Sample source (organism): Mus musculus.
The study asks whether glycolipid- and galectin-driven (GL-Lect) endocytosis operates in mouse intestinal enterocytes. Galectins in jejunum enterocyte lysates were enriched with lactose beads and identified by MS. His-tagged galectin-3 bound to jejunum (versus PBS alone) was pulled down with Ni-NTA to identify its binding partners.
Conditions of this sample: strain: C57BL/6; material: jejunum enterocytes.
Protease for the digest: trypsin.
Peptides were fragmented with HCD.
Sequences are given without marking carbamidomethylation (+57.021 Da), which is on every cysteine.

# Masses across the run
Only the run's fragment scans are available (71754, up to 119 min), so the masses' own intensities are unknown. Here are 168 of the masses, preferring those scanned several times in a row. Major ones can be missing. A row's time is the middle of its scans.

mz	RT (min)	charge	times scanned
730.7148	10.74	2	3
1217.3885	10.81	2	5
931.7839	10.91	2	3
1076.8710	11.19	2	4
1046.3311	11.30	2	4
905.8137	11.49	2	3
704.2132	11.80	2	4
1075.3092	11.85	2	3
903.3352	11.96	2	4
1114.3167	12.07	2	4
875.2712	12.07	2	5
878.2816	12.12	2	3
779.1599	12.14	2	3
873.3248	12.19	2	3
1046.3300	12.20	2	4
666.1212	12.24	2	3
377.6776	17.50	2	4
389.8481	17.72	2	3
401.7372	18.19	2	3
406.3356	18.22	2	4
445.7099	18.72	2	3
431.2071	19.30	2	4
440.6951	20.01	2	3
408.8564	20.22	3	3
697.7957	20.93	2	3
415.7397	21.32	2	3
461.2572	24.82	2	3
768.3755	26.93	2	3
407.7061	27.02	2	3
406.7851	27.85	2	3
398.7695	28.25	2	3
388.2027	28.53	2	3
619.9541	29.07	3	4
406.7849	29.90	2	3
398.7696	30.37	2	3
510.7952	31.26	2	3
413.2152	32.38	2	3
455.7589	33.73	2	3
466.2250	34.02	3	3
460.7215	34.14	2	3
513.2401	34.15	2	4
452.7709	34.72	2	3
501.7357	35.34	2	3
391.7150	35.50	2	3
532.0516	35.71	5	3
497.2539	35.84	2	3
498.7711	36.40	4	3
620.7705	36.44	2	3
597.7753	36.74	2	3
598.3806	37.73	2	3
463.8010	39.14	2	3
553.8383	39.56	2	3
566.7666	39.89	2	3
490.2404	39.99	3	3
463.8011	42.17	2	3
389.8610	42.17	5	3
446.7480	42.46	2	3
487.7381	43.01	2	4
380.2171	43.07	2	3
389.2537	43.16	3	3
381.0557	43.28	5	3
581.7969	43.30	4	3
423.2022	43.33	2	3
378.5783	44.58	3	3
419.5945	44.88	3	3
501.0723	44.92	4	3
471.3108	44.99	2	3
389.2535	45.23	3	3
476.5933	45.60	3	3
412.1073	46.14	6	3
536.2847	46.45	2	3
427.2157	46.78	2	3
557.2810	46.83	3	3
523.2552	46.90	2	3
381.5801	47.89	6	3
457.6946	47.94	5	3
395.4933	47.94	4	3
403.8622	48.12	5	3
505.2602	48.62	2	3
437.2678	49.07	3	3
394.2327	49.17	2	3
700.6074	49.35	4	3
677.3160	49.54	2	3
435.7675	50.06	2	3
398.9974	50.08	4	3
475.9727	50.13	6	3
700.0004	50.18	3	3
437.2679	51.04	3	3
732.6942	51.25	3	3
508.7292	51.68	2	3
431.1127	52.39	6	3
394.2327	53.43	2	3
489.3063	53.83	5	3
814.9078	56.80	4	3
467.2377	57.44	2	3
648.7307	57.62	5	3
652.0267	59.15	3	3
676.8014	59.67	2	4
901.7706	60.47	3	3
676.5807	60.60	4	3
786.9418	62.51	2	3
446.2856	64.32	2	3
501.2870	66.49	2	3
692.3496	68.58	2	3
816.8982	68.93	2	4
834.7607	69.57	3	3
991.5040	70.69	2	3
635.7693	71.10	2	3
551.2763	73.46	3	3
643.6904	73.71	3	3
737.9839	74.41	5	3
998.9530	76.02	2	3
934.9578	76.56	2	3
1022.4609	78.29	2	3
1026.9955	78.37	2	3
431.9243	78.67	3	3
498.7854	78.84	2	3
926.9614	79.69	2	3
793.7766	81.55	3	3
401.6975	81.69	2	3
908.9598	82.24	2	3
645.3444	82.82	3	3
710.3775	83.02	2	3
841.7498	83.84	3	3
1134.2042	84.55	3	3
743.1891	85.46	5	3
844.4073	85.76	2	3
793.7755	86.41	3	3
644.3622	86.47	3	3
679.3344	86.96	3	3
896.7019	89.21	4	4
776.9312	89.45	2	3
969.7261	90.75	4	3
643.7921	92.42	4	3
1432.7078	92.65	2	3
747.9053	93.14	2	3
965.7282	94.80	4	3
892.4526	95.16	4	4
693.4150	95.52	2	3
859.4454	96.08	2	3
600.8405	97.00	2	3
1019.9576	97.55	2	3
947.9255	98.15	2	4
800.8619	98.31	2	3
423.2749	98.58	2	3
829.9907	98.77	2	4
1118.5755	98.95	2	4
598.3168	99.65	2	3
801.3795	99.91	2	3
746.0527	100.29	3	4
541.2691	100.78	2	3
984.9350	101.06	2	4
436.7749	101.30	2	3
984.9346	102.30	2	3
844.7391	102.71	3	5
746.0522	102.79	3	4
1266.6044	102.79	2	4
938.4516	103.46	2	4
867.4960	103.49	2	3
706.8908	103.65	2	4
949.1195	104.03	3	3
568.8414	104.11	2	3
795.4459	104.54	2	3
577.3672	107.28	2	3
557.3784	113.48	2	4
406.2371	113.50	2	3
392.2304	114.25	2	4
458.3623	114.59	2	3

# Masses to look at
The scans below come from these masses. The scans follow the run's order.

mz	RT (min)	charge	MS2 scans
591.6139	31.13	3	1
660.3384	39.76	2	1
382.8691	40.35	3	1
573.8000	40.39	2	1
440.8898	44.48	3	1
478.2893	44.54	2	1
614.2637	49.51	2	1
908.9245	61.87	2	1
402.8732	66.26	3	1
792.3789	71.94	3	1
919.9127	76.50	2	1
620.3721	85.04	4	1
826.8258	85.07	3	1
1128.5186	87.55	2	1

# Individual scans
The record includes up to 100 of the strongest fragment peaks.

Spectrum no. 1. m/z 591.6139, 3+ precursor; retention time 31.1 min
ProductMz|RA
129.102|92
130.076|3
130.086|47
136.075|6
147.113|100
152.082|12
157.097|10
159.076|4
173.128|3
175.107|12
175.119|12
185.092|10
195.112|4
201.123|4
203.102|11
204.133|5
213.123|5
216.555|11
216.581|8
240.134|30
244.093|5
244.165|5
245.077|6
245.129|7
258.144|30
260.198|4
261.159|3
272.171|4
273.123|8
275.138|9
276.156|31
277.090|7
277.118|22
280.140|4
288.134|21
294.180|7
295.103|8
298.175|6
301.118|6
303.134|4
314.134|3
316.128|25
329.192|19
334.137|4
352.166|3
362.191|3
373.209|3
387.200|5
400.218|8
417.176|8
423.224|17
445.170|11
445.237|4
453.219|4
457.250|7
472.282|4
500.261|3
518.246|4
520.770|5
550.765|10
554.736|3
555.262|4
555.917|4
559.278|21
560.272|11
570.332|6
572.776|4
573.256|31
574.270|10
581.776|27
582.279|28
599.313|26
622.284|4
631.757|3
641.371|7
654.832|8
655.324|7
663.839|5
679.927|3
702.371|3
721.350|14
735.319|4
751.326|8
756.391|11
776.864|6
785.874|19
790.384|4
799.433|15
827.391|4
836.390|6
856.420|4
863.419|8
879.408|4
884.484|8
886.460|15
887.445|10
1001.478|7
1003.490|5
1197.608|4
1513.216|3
Rank 1: TTEDEPSEKDALQPGR, 0.99
Assigned peaks:
175.107 → a2
175.119 → y1
185.092 → b2-H2O
203.102 → b2
314.134 → b3-H2O
329.192 → y3
457.250 → y4
570.332 → y5
599.313 → y11 2+
641.371 → y6
654.832 → y12-H2O 2+
655.324 → y12-NH3 2+
663.839 → y12 2+
721.350 → y13 2+
756.391 → y7
776.864 → y14-H2O 2+
785.874 → y14 2+
827.391 → y15-H2O 2+
836.390 → y15 2+
884.484 → y8
1197.608 → y11

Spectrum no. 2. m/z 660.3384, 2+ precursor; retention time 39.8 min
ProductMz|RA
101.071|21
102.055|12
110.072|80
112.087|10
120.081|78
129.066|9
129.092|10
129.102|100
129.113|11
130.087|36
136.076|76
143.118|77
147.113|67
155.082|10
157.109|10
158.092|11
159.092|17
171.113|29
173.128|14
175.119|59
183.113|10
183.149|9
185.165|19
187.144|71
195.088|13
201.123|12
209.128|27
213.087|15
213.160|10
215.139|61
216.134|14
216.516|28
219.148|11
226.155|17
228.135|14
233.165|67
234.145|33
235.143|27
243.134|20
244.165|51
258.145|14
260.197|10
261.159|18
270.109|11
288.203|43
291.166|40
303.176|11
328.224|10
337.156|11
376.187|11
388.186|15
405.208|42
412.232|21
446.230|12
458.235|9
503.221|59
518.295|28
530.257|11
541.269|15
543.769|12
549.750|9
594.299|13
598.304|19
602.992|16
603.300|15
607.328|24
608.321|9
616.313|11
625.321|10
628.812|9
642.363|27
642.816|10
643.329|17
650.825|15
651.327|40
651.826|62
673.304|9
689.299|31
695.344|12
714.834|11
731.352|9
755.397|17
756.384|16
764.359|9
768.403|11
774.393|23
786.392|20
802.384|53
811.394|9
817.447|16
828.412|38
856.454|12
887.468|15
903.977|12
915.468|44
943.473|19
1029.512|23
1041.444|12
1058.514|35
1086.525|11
Rank 1: RSGSDWILNGSK, 0.99
Assigned peaks:
112.087 → R-NH3 immonium
129.102 → y1-H2O
129.113 → a1
130.087 → y1-NH3
147.113 → y1
159.092 → W immonium
216.134 → y2-H2O
234.145 → y2
291.166 → y3
405.208 → y4
458.235 → b8 2+
503.221 → b5
518.295 → y5
530.257 → y10-NH3 2+
543.769 → b10 2+
651.327 → precursor-H2O 2+
651.826 → precursor-NH3 2+
689.299 → b6
774.393 → a7
802.384 → b7
887.468 → a8
915.468 → b8
1029.512 → b9
1086.525 → b10

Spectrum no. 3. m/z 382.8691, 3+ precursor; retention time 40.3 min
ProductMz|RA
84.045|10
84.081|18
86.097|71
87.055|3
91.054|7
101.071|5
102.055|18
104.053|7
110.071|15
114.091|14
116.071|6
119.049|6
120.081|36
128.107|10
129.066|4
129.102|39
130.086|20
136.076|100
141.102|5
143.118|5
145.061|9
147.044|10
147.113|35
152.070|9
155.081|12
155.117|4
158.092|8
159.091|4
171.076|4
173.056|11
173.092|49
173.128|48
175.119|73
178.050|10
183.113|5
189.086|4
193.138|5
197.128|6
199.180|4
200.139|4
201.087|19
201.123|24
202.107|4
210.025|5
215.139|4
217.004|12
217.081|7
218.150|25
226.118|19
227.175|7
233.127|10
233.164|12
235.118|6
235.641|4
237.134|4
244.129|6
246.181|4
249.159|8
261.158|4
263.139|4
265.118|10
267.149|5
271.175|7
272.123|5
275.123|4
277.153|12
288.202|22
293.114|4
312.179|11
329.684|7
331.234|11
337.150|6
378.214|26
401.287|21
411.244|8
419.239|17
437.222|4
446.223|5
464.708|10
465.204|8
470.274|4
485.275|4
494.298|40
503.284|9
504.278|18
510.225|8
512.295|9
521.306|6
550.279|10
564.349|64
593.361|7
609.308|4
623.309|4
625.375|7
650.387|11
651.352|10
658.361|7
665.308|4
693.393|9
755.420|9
Rank 1: YEVPHQFVK, 0.99
Assigned peaks:
84.045 → E-H2O immonium
84.081 → K-NH3 immonium
101.071 → Q immonium
102.055 → E immonium
110.071 → H immonium
120.081 → F immonium
129.102 → y1-H2O
130.086 → y1-NH3
136.076 → Y immonium
147.113 → y1
197.128 → y3 2+
246.181 → y2
261.158 → y4 2+
265.118 → a2
293.114 → b2
329.684 → y5 2+
378.214 → y6 2+
419.239 → y7-NH3 2+
504.278 → y4-NH3
521.306 → y4
658.361 → y5
755.420 → y6

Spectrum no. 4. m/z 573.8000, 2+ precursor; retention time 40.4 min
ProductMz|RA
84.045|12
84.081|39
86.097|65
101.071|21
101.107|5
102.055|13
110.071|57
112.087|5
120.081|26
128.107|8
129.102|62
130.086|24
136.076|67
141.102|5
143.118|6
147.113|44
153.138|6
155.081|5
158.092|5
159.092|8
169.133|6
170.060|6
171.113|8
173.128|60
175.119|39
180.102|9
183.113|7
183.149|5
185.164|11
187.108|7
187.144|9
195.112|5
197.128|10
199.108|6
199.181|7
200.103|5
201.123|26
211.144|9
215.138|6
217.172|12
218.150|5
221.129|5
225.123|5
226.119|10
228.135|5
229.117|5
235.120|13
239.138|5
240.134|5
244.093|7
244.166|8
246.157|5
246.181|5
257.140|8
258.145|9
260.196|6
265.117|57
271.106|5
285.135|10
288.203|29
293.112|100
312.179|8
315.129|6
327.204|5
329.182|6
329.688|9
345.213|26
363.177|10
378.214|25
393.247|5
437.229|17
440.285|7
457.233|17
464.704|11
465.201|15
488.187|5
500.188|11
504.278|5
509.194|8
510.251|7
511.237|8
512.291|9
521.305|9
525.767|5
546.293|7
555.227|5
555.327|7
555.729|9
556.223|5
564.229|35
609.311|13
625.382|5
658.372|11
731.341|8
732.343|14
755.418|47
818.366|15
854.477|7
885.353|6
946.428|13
The same neutral mass as scan 3, at another charge and at about the same time. Recurring here: scan 3's b2, y1, y2, y4, y5, y5 2+, y6 and y6 2+.
Rank 1: YEVPHQFVK, 0.99
Assigned peaks:
84.045 → E-H2O immonium
84.081 → K-NH3 immonium
101.071 → Q immonium
101.107 → K immonium
102.055 → E immonium
110.071 → H immonium
120.081 → F immonium
129.102 → y1-H2O
130.086 → y1-NH3
136.076 → Y immonium
147.113 → y1
246.181 → y2
265.117 → a2
293.112 → b2
329.688 → y5 2+
363.177 → internal PHQ
378.214 → y6 2+
393.247 → y3
504.278 → y4-NH3
521.305 → y4
609.311 → internal PHQFV
658.372 → y5
755.418 → y6
854.477 → y7

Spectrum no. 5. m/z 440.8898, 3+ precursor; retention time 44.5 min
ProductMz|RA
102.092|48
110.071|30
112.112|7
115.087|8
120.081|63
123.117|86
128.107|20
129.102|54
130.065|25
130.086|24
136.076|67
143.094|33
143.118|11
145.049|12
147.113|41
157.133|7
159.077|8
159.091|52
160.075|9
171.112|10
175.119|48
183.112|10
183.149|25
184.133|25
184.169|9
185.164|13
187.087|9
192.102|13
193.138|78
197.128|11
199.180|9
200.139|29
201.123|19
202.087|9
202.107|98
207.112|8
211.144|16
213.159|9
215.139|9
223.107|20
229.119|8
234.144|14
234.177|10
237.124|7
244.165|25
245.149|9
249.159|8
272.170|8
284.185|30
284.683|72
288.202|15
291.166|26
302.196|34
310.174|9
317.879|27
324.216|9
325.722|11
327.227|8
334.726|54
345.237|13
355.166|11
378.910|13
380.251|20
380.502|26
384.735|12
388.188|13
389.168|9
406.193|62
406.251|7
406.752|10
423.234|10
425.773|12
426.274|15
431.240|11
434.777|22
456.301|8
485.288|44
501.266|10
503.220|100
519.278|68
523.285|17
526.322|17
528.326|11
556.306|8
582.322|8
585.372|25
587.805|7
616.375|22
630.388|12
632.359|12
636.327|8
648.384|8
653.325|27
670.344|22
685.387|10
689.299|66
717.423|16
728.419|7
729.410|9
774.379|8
Relative to scan 2, the neutral mass is about 0.99 Da heavier. The peaks in common include that scan's b5, b6, y1, y2 and y3. Shifted by that mass: that scan's y4 to 406.193, y5 to 519.278.
Rank 1: RSGSDWILN(deam)GSK, 0.99
Assigned peaks:
129.102 → y1-H2O
130.086 → y1-NH3
147.113 → y1
159.091 → W immonium
234.144 → y2
291.166 → y3
389.168 → y4-NH3
406.193 → y4
501.266 → y5-H2O
503.220 → b5
519.278 → y5
632.359 → y6
689.299 → b6

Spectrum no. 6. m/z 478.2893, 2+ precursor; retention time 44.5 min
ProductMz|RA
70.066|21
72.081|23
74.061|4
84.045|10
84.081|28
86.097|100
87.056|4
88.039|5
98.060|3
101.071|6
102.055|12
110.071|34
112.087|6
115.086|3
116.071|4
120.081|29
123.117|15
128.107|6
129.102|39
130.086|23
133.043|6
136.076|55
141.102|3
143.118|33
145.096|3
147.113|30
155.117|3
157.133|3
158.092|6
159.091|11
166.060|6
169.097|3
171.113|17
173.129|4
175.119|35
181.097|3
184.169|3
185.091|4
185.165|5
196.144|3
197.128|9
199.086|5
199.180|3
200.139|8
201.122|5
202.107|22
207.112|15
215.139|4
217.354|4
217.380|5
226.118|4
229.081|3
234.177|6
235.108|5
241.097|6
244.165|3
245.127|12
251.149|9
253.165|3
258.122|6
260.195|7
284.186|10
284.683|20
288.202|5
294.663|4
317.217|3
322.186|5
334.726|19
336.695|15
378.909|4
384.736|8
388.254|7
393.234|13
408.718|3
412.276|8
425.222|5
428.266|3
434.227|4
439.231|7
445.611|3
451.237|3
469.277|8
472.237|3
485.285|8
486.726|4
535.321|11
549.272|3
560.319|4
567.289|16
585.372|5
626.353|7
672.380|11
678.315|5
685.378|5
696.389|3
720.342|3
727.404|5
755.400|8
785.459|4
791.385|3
Rank 1: AVIHFAGLK, 0.99
Assigned peaks:
72.081 → V immonium
84.081 → K-NH3 immonium
86.097 → L/I immonium
110.071 → H immonium
120.081 → F immonium
129.102 → y1-H2O
130.086 → y1-NH3
143.118 → a2
147.113 → y1
171.113 → b2
260.195 → y2
317.217 → y3
336.695 → y6 2+
388.254 → y4
393.234 → y7 2+
469.277 → precursor-H2O 2+
535.321 → y5
672.380 → y6
696.389 → b7
785.459 → y7

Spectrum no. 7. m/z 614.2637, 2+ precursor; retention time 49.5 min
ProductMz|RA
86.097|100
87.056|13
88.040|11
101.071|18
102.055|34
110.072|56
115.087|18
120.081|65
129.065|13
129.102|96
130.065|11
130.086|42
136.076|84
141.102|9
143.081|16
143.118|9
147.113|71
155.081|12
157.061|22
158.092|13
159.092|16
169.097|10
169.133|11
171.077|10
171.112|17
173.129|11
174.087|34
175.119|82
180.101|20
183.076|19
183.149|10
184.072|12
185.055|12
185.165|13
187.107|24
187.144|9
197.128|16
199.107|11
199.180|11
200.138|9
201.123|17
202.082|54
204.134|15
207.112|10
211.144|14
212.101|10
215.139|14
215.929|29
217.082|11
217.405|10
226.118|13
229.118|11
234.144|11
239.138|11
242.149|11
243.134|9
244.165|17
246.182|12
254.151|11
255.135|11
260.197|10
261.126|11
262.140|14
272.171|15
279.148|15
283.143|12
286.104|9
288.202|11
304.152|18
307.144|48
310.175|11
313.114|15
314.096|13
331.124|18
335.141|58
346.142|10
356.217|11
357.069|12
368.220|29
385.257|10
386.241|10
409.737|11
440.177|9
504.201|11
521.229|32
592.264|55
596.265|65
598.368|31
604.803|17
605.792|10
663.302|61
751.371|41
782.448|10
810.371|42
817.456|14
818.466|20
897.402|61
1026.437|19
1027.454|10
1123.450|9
Rank 1: NSESFAAWCR, 0.99
Assigned peaks:
87.056 → a1
102.055 → E immonium
120.081 → F immonium
158.092 → y1-NH3
159.092 → W immonium
174.087 → a2
175.119 → y1
184.072 → b2-H2O
185.055 → b2-NH3
202.082 → b2
313.114 → b3-H2O
314.096 → b3-NH3
331.124 → b3
504.201 → y3-NH3
521.229 → y3
592.264 → y4
663.302 → y5
810.371 → y6
897.402 → y7
1026.437 → y8

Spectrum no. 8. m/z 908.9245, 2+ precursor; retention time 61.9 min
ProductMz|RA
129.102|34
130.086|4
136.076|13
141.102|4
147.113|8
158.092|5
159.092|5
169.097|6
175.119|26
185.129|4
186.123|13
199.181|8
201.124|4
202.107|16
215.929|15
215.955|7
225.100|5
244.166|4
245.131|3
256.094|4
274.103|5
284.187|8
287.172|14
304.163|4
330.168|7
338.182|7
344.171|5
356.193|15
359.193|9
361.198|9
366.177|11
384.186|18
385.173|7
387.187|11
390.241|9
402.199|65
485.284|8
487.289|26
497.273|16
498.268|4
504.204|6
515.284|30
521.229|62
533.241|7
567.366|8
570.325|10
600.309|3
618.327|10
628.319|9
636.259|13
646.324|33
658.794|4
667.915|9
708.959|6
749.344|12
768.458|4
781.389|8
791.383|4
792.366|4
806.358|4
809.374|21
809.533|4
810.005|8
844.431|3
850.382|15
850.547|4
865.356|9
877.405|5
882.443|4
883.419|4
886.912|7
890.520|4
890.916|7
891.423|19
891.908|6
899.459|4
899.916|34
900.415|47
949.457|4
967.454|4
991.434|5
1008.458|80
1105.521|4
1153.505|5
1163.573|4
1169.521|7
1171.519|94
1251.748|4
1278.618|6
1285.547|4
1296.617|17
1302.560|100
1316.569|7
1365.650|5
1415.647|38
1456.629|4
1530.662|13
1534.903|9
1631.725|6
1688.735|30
Rank 1: KGTDIMYTGTLDCWR, 0.99
Assigned peaks:
136.076 → Y immonium
158.092 → y1-NH3
159.092 → W immonium
169.097 → b2-NH3
175.119 → y1
186.123 → b2
245.131 → internal IM
256.094 → internal GTD-H2O
274.103 → internal GTD
287.172 → b3
330.168 → internal TDI
344.171 → y2-NH3
361.198 → y2
384.186 → b4-H2O
385.173 → b4-NH3
387.187 → internal GTDI
402.199 → b4
487.289 → a5
497.273 → b5-H2O
504.204 → y3-NH3
515.284 → b5
521.229 → y3
618.327 → a6
628.319 → b6-H2O
636.259 → y4
646.324 → b6
749.344 → y5
781.389 → a7
791.383 → b7-H2O
792.366 → b7-NH3
809.374 → b7
850.382 → y6
899.916 → precursor-H2O 2+
900.415 → precursor-NH3 2+
949.457 → b9-H2O
967.454 → b9
991.434 → y8-NH3
1008.458 → y8
1153.505 → y9-H2O
1163.573 → b11-H2O
1171.519 → y9
1278.618 → b12-H2O
1285.547 → y10-NH3
1296.617 → b12
1302.560 → y10
1415.647 → y11
1456.629 → b13
1530.662 → y12
1631.725 → y13
1688.735 → y14

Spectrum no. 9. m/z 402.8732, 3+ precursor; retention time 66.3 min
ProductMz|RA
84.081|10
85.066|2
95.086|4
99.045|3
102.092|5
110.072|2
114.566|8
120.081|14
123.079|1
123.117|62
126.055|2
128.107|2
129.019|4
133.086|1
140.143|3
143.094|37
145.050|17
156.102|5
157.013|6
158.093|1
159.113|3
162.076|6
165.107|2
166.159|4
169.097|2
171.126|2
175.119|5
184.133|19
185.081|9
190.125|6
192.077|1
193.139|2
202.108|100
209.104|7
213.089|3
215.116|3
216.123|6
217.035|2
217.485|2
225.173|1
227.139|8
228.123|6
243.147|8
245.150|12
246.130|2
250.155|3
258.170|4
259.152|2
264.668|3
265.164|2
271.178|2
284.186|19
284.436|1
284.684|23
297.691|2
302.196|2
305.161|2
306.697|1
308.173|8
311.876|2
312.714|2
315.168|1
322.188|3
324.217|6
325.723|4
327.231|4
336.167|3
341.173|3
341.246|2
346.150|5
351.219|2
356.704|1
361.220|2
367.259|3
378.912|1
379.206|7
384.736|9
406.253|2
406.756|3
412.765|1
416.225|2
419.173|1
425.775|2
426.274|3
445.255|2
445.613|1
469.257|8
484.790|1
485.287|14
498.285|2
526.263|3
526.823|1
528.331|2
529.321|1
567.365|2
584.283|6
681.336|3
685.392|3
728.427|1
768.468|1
Rank 1: AHVAFPDFFR, 0.90
Assigned peaks:
110.072 → H immonium
120.081 → F immonium
158.093 → y1-NH3
175.119 → y1
209.104 → b2
305.161 → y2-NH3
308.173 → b3
322.188 → y2
341.173 → y5 2+
379.206 → b4
469.257 → y3
584.283 → y4
681.336 → y5

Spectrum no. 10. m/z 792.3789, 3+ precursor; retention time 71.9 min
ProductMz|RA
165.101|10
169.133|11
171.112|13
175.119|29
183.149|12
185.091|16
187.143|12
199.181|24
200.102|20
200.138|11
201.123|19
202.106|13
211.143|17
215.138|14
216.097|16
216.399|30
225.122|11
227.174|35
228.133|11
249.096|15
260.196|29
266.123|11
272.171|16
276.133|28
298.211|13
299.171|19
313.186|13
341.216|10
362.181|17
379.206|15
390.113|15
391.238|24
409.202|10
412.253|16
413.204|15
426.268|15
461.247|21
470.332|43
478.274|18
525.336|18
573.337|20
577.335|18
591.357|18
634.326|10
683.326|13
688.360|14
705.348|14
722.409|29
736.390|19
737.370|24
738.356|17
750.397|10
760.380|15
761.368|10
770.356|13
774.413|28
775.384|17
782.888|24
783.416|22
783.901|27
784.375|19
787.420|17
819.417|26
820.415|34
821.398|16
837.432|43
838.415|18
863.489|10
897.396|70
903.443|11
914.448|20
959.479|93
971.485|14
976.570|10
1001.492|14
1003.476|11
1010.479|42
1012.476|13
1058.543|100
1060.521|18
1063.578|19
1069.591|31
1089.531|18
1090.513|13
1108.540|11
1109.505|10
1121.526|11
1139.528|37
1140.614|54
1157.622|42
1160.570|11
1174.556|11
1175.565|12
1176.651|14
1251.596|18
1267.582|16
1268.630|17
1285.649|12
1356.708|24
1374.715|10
Rank 1: QHLVLMDPSSQELCCSVMLK, 0.99
Assigned peaks:
249.096 → b2-NH3
260.196 → y2
266.123 → b2
362.181 → b3-NH3
379.206 → b3
391.238 → y3
461.247 → b4-NH3
478.274 → b4
577.335 → y5
591.357 → b5
683.326 → b12 2+
722.409 → b6
737.370 → y6
819.417 → b7-H2O
837.432 → b7
897.396 → y7
1010.479 → y8
1108.540 → b10
1121.526 → y9-H2O
1139.528 → y9
1267.582 → y10
Apparently also in the isolation window: ILAQVVGDVDTSLPR (2+), giving y1 175.119, b2 227.174, y2 272.171, b3 298.211, b4 426.268, b5 525.336, y5 573.337, y6 688.360, y9 959.479, y10 1058.543, y13 1356.708

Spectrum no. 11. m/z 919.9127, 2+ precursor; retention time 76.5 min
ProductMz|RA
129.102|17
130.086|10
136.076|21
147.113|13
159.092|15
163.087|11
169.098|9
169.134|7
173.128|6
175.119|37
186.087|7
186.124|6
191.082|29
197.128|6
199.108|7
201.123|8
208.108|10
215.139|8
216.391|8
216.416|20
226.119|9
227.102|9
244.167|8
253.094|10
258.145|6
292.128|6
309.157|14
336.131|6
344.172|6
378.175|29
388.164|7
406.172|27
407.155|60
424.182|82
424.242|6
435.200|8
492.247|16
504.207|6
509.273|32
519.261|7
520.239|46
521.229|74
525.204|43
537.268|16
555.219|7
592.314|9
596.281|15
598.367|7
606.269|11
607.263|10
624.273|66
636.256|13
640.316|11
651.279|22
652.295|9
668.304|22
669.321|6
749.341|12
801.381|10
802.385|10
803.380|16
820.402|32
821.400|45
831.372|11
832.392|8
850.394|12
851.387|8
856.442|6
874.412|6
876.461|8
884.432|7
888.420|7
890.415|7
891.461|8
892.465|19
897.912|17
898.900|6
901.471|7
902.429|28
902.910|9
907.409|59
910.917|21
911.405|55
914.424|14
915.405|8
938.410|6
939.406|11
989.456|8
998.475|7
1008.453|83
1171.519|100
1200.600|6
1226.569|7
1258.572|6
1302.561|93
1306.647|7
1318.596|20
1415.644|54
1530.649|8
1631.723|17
Rank 1: not identified

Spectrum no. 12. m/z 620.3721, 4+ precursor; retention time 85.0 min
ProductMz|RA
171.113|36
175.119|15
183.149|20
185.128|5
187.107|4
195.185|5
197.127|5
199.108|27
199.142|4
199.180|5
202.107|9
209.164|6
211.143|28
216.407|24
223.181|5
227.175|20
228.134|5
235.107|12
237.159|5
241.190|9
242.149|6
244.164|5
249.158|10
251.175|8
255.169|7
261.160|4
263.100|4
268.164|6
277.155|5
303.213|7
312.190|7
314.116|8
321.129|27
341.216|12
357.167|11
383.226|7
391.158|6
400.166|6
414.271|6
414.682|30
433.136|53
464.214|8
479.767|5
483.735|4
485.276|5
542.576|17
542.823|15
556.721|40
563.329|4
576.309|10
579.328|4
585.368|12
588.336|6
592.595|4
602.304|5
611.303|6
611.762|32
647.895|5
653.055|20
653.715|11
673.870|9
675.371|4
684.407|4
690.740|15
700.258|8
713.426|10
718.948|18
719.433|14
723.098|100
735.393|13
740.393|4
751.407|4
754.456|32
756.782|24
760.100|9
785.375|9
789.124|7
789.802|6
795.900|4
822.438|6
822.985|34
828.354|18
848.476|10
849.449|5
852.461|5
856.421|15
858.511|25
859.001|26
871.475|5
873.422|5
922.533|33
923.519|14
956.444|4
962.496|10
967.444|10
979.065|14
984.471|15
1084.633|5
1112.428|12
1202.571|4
Rank 1: IPTPLLQAHAAAQALLRPLVAGTR, 0.99
Assigned peaks:
175.119 → y1
183.149 → a2
211.143 → b2
228.134 → internal VAG
312.190 → b3
341.216 → internal LVAG
485.276 → y5-H2O
542.576 → y21 4+
542.823 → y21 4+ 13C
647.895 → y12 2+
653.055 → y19 3+
690.740 → y20 3+
713.426 → y7
718.948 → y14 2+
723.098 → y21 3+
754.456 → y15 2+
756.782 → y22 3+
789.124 → y23 3+
822.985 → y16 2+
858.511 → y17 2+
922.533 → y18 2+
979.065 → y19 2+

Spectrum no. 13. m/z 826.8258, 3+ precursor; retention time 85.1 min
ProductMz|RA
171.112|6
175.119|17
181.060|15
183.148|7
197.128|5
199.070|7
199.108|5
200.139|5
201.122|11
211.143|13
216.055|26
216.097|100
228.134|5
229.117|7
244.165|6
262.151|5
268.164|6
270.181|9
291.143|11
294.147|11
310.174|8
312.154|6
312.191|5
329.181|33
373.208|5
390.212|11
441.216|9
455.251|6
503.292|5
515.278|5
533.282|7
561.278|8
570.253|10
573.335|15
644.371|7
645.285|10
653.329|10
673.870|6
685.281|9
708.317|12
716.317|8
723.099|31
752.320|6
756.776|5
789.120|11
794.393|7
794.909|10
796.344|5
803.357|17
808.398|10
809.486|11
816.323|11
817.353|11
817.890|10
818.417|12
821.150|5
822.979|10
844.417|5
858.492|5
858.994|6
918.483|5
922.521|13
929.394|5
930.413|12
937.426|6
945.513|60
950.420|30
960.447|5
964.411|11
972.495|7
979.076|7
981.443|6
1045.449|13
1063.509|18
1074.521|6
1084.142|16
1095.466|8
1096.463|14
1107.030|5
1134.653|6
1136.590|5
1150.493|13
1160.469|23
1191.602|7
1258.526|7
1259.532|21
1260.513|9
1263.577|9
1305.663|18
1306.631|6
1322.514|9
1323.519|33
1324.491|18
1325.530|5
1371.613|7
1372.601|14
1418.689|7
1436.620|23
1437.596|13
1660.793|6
The same neutral mass as scan 12, in a different charge state and at about the same time. The peaks in common include that scan's b3, y1, y16 2+, y17 2+, y18 2+, y19 2+, y21 3+ and y22 3+.
Rank 1: IPTPLLQAHAAAQALLRPLVAGTR, 0.90
Assigned peaks:
175.119 → y1
183.148 → a2
211.143 → b2
312.191 → b3
503.292 → y5
723.099 → y21 3+
756.776 → y22 3+
821.150 → precursor-NH3 3+
822.979 → y16 2+
858.492 → y17 2+
858.994 → y17 2+ 13C
922.521 → y18 2+
979.076 → y19 2+
1084.142 → y21 2+
1134.653 → y22 2+
Apparently also in the isolation window: SQLYDDLMDEFM(ox)K (2+), giving b2 216.097, y2 294.147, b3 329.181, y3 441.216, y4 570.253, y5 685.281, y6 816.323

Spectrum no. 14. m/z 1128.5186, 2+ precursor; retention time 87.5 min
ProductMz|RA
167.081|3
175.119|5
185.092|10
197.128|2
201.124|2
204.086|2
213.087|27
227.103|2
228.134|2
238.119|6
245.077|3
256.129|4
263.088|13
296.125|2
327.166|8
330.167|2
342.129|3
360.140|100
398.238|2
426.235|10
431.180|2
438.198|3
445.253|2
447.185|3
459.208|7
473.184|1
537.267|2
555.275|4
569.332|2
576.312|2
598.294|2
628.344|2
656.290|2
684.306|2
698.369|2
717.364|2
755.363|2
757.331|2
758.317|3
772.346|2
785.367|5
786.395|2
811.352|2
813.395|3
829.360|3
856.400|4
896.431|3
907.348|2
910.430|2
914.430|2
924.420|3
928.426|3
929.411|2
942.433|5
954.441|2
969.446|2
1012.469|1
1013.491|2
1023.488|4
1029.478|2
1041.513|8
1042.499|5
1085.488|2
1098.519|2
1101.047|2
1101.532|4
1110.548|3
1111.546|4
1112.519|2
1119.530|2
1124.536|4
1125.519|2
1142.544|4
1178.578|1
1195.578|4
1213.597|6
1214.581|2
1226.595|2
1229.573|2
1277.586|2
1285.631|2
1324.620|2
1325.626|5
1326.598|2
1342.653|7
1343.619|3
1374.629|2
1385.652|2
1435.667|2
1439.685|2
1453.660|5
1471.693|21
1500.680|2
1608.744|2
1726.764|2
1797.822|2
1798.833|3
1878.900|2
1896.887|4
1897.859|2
Rank 1: LGLGIDEDEVTAEEPSAAVPDE, 0.99
Assigned peaks:
167.081 → internal PS-H2O
185.092 → internal PS
197.128 → internal VP
201.124 → internal VT
213.087 → internal PD
227.103 → internal EP
228.134 → internal GLG
238.119 → internal PSA-H2O
245.077 → y2-H2O
256.129 → internal PSA
263.088 → y2
327.166 → internal PSAA
330.167 → internal EVT
342.129 → y3-H2O
360.140 → y3
426.235 → internal PSAAV
431.180 → internal TAEE
459.208 → y4
473.184 → internal IDED
569.332 → b6
698.369 → b7
785.367 → y8
813.395 → b8
924.420 → b9-H2O
942.433 → b9
1023.488 → b10-H2O
1041.513 → b10
1119.530 → precursor-H2O 2+
1124.536 → b11-H2O
1142.544 → b11
1195.578 → b12-H2O
1213.597 → b12
1324.620 → b13-H2O
1342.653 → b13
1453.660 → b14-H2O
1471.693 → b14
1797.822 → b18
1798.833 → b18 13C
1878.900 → b19-H2O
1896.887 → b19

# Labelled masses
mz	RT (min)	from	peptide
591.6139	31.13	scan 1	TTEDEPSEKDALQPGR
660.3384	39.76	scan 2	RSGSDWILNGSK
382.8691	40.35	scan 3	YEVPHQFVK
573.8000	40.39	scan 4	YEVPHQFVK
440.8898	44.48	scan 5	RSGSDWILN(deam)GSK
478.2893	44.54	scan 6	AVIHFAGLK
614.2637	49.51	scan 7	NSESFAAWCR
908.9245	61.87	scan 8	KGTDIMYTGTLDCWR
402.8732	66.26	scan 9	AHVAFPDFFR
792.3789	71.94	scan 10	QHLVLMDPSSQELCCSVMLK
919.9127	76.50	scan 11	unknown
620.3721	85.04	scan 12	IPTPLLQAHAAAQALLRPLVAGTR
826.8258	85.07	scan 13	IPTPLLQAHAAAQALLRPLVAGTR
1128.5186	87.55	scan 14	LGLGIDEDEVTAEEPSAAVPDE